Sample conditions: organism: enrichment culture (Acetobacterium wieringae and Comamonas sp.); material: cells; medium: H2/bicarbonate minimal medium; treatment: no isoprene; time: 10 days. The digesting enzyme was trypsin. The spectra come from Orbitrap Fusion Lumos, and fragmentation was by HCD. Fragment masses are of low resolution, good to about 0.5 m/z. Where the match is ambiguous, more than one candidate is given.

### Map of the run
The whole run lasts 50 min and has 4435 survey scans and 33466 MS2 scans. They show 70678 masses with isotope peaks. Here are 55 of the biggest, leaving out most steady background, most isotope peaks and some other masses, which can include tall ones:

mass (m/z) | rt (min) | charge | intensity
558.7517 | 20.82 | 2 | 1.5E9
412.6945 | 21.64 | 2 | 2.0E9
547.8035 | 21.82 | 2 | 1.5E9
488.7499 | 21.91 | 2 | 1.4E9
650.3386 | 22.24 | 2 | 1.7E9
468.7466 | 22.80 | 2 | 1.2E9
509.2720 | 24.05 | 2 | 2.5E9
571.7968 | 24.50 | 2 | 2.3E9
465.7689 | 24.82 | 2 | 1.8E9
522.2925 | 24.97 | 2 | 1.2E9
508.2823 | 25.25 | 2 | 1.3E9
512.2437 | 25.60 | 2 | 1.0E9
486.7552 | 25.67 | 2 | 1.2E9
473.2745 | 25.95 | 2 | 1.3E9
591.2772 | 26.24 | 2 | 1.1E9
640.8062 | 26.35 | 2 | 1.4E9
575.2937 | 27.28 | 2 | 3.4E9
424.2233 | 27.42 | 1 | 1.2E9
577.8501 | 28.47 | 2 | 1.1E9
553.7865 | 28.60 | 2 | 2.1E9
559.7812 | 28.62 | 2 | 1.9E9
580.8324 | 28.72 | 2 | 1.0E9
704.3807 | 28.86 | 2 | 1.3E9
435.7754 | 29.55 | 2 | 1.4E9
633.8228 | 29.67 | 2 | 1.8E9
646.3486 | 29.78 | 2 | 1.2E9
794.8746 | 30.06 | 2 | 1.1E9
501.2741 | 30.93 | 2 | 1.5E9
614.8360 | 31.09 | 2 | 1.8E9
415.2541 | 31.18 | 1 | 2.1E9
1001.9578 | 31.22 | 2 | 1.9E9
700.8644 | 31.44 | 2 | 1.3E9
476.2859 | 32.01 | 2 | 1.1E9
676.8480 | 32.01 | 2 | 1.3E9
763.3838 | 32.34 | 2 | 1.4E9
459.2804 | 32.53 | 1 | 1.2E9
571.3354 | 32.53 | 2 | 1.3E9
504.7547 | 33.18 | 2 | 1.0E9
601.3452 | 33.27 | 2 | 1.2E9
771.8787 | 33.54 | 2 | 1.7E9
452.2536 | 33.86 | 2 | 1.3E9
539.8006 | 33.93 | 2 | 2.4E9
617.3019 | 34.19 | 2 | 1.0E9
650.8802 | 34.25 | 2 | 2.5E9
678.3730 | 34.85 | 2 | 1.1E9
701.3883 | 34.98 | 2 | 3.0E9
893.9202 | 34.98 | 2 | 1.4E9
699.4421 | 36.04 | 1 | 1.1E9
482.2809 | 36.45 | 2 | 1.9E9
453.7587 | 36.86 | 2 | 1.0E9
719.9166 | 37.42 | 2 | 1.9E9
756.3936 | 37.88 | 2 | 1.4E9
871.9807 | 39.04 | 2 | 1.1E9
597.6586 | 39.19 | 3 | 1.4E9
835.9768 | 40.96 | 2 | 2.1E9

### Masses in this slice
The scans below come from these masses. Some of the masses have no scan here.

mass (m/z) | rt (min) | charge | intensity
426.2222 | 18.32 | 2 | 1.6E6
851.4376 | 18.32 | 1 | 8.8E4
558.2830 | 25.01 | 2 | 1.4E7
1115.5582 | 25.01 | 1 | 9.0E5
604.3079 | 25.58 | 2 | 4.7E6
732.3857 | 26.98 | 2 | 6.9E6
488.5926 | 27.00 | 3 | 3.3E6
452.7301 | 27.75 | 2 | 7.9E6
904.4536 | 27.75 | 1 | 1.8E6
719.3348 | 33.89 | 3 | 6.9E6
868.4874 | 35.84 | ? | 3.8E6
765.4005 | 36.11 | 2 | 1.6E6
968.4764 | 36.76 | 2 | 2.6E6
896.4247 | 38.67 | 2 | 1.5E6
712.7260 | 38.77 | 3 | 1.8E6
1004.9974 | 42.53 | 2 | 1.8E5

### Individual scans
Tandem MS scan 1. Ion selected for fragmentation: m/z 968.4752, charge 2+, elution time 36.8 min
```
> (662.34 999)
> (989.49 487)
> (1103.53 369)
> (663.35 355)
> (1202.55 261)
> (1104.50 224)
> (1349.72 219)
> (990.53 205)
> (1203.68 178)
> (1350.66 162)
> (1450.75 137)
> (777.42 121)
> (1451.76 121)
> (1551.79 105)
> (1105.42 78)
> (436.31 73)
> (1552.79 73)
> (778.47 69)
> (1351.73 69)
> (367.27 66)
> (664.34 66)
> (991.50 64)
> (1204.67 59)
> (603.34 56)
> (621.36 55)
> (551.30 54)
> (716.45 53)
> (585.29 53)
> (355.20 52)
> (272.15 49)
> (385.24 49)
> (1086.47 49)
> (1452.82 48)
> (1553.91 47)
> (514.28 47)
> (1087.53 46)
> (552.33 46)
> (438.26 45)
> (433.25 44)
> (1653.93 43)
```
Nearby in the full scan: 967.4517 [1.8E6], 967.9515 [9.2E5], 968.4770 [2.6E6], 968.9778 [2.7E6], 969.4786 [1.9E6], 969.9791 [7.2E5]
Fragment annotation: 436.31 [y3+], 662.34 [y5+], 777.42 [y6+], 989.49 [y8+], 1103.53 [y9+], 1202.55 [y10+], 1349.72 [y11+], 1450.75 [y12+], 1551.79 [y13+], 385.24 [b4+], 1086.47 [y9-NH3+], 367.27 [b4-H2O+], 716.45 [b7-H2O+], 663.35 [y5+ iso1], 778.47 [y6+ iso1], 990.53 [y8+ iso1], 1104.50 [y9+ iso1], 1203.68 [y10+ iso1], 1350.66 [y11+ iso1], 1451.76 [y12+ iso1], 1552.79 [y13+ iso1]
Interpretation: LGITTTFVNPDDPENFR [almost certain]

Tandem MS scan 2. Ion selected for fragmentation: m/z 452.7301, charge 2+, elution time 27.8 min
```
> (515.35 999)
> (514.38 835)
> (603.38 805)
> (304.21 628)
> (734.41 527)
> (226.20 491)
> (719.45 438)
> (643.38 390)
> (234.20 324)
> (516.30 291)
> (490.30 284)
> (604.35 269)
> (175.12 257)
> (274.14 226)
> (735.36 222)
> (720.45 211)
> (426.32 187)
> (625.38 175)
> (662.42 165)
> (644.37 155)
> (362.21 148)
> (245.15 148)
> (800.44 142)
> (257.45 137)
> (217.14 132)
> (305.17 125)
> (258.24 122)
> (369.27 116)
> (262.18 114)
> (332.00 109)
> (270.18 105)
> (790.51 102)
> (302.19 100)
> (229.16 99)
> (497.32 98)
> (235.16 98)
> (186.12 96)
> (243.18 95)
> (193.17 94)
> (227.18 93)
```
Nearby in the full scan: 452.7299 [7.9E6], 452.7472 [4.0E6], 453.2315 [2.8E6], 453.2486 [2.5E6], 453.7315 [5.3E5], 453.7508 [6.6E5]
Fragment annotation: 175.12 [y1+], 304.21 [y2+], 514.38 [y4+], 643.38 [y5+], 790.51 [y6+], 262.18 [b2+], 497.32 [y4-NH3+], 625.38 [y5-H2O+], 245.15 [b2-NH3+], 234.20 [a2+], 644.37 [y5+ iso1]
Interpretation: NFEPIER [highly likely]; WDIVESR [less likely]
The fragments do not clearly separate these candidates.

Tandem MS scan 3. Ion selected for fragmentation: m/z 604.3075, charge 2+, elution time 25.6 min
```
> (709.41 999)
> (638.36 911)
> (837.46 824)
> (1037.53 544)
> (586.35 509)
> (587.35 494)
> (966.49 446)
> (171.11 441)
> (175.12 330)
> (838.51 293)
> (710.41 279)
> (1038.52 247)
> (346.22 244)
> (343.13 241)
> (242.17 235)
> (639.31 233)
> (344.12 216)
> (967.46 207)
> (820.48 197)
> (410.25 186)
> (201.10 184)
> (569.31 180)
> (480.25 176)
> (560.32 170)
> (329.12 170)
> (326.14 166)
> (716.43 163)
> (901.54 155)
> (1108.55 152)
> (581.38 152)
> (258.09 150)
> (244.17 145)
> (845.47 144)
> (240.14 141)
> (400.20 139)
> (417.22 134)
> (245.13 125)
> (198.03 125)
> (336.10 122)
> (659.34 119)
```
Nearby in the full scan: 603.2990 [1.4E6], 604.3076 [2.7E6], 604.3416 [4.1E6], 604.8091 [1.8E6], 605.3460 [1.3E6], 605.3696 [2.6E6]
Fragment annotation: 175.12 [y1+], 480.25 [y4+], 581.38 [y5+], 638.36 [y6+], 709.41 [y7+], 837.46 [y8+], 966.49 [y9+], 1037.53 [y10+], 1108.55 [y11+], 171.11 [b2+], 242.17 [b3+], 346.22 [y7-H2O++], 820.48 [y8-NH3+], 410.25 [y8-H2O++], 343.13 [a4+], 639.31 [y6+ iso1], 838.51 [y8+ iso1], 967.46 [y9+ iso1], 1038.52 [y10+ iso1]
Interpretation: VAAEQAGTASFR [almost certain]

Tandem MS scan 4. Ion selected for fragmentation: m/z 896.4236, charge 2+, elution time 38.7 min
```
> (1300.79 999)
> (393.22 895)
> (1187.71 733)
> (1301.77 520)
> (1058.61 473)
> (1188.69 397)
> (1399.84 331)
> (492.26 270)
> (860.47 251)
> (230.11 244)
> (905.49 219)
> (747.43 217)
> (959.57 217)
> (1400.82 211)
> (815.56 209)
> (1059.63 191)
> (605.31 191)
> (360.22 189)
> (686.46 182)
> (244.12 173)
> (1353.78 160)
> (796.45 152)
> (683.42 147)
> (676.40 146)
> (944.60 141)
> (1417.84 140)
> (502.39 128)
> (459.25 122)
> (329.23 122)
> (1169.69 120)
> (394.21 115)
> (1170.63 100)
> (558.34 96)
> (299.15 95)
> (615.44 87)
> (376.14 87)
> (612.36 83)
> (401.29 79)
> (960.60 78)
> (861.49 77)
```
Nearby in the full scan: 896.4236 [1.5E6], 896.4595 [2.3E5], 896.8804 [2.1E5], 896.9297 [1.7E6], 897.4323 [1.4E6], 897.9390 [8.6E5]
Fragment annotation: 393.22 [y3+], 605.31 [y5+], 676.40 [y6+], 747.43 [y7+], 860.47 [y8+], 959.57 [y9+], 1058.61 [y10+], 1417.84 [y13+], 244.12 [b3+], 1187.71 [b12+], 1399.84 [b14+], 376.14 [y3-NH3+], 1169.69 [b12-H2O+], 394.21 [y3+ iso1], 861.49 [y8+ iso1], 960.60 [y9+ iso1], 1059.63 [y10+ iso1], 1170.63 [b12-H2O+ iso1], 1188.69 [b12+ iso1], 1400.82 [b14+ iso1]
Interpretation: AGDMPFDVVIAAPDAM[Oxidation]R [almost certain]

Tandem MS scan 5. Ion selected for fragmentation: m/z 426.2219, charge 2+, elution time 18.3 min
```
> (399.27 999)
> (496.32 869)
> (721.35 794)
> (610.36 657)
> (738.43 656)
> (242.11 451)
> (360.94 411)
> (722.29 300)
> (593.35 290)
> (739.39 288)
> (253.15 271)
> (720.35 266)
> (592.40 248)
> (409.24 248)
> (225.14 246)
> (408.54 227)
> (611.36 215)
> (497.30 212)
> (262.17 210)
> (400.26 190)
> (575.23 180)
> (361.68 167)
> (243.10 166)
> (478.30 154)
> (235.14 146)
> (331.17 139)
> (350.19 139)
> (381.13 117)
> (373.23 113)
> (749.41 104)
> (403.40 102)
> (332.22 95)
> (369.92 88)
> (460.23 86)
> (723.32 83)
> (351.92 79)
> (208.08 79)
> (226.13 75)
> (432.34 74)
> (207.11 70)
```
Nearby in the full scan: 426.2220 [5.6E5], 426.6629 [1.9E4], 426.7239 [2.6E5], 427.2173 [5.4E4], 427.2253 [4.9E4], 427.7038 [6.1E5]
Fragment annotation: 262.17 [y2+], 399.27 [y3+], 496.32 [y4+], 610.36 [y5+], 738.43 [y6+], 369.92 [y6++], 242.11 [b2+], 478.30 [y4-H2O+], 593.35 [y5-NH3+], 721.35 [y6-NH3+], 225.14 [b2-NH3+], 400.26 [y3+ iso1], 497.30 [y4+ iso1], 611.36 [y5+ iso1], 722.29 [y6-NH3+ iso1], 739.39 [y6+ iso1]
Interpretation: IQNPHDK [almost certain]

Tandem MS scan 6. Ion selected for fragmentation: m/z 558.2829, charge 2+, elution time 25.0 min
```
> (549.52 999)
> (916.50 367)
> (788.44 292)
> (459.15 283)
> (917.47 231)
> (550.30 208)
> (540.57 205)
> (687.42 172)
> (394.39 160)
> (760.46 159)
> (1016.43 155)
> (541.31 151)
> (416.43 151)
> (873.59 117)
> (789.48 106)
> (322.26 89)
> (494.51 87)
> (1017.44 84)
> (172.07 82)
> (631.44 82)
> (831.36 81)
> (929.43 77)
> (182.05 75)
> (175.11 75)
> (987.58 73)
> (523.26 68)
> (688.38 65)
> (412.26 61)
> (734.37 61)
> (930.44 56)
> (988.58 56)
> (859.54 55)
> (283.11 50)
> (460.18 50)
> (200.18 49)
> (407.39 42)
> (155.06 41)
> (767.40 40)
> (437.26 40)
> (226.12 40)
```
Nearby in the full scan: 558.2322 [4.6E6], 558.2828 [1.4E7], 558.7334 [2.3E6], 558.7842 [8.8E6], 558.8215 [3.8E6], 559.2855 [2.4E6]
Fragment annotation: 175.11 [y1+], 322.26 [y2+], 687.42 [y5+], 788.44 [y6+], 859.54 [y7+], 916.50 [y8+], 987.58 [y9+], 494.51 [y9++], 200.18 [b2+], 182.05 [b2-H2O+], 412.26 [b5-NH3+], 172.07 [a2+], 459.15 [y3+ or y8++], 541.31 [b6-NH3+ or y4-NH3+], 549.52 [parent-H2O++], 688.38 [y5+ iso1], 789.48 [y6+ iso1], 917.47 [y8+ iso1], 988.58 [y9+ iso1]
Interpretation: QAGATEVHFR [almost certain]

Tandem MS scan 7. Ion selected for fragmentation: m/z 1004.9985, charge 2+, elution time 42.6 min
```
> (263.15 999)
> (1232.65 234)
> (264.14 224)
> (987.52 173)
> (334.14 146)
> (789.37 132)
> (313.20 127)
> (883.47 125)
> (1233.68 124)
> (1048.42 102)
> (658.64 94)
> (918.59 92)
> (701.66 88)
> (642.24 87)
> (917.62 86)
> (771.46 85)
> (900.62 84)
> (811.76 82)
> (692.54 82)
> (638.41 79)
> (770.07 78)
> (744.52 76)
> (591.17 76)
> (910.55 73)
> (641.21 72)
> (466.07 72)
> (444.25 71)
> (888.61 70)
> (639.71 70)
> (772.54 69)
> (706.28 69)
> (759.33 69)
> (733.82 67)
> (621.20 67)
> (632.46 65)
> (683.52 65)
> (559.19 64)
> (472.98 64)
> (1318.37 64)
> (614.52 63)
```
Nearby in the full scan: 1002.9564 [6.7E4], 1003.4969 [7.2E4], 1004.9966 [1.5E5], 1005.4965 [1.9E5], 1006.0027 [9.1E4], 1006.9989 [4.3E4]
Fragment annotation: 263.15 [y2+], 334.14 [y3+], 642.24 [b7+], 789.37 [b8+], 917.62 [b9+], 1232.65 [b12+], 759.33 [y8-H2O+], 771.46 [b8-H2O+], 900.62 [b9-NH3+], 614.52 [a7+], 1233.68 [b12+ iso1]
Interpretation: ALIGTDAFQEADITGATAPF [highly likely]

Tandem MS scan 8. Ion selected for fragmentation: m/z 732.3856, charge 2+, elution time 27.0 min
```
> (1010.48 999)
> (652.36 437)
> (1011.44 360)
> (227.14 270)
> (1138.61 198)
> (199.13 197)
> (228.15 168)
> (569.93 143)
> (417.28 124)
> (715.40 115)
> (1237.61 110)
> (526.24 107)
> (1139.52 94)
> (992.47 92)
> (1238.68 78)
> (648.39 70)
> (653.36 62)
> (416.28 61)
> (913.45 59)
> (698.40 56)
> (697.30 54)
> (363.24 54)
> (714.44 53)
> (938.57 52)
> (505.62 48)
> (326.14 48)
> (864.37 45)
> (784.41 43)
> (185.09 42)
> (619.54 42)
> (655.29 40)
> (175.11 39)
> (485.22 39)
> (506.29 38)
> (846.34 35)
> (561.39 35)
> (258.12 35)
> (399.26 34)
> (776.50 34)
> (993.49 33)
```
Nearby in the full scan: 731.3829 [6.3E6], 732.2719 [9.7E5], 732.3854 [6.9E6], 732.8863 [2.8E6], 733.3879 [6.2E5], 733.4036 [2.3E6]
Fragment annotation: 363.24 [y3+], 526.24 [y4+], 655.29 [y5+], 784.41 [y6+], 913.45 [y7+], 1010.48 [y8+], 1138.61 [y9+], 569.93 [y9++], 1237.61 [y10+], 619.54 [y10++], 227.14 [b2+], 938.57 [b8+], 258.12 [y2-H2O+], 992.47 [y8-H2O+], 199.13 [a2+], 1011.44 [y8+ iso1], 1139.52 [y9+ iso1], 1238.68 [y10+ iso1]
Interpretation: LLVKPEEEYSEK [almost certain]

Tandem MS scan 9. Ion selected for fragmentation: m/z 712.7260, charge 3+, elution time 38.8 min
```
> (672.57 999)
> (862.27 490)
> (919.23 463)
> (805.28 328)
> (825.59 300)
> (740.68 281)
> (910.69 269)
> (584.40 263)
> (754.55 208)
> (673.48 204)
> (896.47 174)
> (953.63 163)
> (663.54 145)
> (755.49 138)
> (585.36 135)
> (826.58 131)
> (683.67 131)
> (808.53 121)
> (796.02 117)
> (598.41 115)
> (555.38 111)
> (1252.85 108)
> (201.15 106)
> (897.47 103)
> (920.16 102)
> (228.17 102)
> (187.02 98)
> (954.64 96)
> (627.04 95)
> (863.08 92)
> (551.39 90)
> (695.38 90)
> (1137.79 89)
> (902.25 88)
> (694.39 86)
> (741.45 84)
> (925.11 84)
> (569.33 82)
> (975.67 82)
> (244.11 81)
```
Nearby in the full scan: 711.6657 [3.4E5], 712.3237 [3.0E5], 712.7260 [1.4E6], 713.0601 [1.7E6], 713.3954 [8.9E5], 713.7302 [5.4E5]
Fragment annotation: 584.40 [y5+], 754.55 [y7+], 825.59 [y8+], 953.63 [y9+], 1137.79 [y11+], 1252.85 [y12+], 627.04 [y12++], 683.67 [y13++], 740.68 [y14++], 805.28 [y15++], 862.27 [y16++], 919.23 [y17++], 975.67 [y18++], 808.53 [y8-NH3+], 796.02 [y15-H2O++], 187.02 [b2+ or y3++], 569.33 [y11++ or y16-H2O+++], 585.36 [y5+ iso1], 826.58 [y8+ iso1], 954.64 [y9+ iso1]
Interpretation: ADLNNENLDALKAGLPNLLK [almost certain]

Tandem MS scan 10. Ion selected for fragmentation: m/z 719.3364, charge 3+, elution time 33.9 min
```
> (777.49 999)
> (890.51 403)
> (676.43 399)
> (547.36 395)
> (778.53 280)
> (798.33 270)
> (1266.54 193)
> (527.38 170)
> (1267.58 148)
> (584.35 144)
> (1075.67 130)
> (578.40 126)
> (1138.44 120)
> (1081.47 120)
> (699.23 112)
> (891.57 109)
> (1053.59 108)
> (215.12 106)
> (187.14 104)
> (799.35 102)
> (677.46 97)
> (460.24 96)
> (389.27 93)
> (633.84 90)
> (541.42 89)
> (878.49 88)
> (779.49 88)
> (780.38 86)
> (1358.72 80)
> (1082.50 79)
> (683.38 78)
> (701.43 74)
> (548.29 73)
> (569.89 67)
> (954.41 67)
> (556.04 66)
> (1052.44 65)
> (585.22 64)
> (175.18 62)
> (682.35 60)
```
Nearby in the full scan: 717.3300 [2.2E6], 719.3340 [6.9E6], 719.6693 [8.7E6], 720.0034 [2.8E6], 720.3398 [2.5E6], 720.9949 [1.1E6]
Fragment annotation: 175.18 [y1+], 389.27 [y3+], 460.24 [y4+], 547.36 [y5+], 676.43 [y6+], 777.49 [y7+], 890.51 [y8+], 1075.67 [y10+], 1358.72 [y12+], 215.12 [b2+], 683.38 [b6+], 798.33 [b7+], 1081.47 [b9+], 541.42 [b9++], 1138.44 [b10+], 569.89 [b10++], 1266.54 [b11+], 633.84 [b11++], 187.14 [a2+], 548.29 [y5+ iso1], 677.46 [y6+ iso1], 778.53 [y7+ iso1], 799.35 [b7+ iso1], 891.57 [y8+ iso1], 1082.50 [b9+ iso1], 1267.58 [b11+ iso1]
Interpretation: VDSDEHDPWGQITESATIR [almost certain]

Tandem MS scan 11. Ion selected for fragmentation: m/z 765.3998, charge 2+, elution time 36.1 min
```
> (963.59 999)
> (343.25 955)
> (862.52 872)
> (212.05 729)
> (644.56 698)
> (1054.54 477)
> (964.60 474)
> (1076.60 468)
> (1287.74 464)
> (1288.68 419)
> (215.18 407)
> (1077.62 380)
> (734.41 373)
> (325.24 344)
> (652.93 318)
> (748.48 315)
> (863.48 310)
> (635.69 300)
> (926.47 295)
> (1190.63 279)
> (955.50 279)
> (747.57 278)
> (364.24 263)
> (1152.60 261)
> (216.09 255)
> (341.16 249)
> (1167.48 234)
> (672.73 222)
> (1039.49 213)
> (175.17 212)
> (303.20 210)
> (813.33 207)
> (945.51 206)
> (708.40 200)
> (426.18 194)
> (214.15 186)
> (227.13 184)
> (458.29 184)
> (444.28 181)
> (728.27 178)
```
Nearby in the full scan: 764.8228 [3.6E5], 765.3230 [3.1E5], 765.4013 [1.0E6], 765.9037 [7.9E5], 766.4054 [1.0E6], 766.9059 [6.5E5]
Fragment annotation: 175.17 [y1+], 343.25 [y3+], 458.29 [y4+], 734.41 [y6+], 862.52 [y8+], 963.59 [y9+], 1076.60 [y10+], 1190.63 [y11+], 1287.74 [y12+], 644.56 [y12++], 325.24 [y3-H2O+], 945.51 [y9-H2O+], 708.40 [b7-NH3+], 215.18 [a2+], 426.18 [a4+], 863.48 [y8+ iso1], 964.60 [y9+ iso1], 1077.62 [y10+ iso1], 1288.68 [y12+ iso1]
Interpretation: EIPNLTGAYLDPAR [almost certain]

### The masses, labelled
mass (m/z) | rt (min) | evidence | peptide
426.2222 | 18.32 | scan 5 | IQNPHDK
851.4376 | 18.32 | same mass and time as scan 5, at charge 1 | IQNPHDK
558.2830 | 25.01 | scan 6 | QAGATEVHFR
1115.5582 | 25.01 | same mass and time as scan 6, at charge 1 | QAGATEVHFR
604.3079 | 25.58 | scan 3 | VAAEQAGTASFR
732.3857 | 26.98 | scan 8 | LLVKPEEEYSEK
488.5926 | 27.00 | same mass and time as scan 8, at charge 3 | LLVKPEEEYSEK
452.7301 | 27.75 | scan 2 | NFEPIER
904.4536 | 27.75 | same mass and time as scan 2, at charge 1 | NFEPIER
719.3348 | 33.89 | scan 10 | VDSDEHDPWGQITESATIR
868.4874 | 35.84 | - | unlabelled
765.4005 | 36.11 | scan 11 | EIPNLTGAYLDPAR
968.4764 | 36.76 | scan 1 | LGITTTFVNPDDPENFR
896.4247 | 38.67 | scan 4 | AGDMPFDVVIAAPDAM[Oxidation]R
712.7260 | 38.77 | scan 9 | ADLNNENLDALKAGLPNLLK
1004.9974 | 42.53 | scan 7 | ALIGTDAFQEADITGATAPF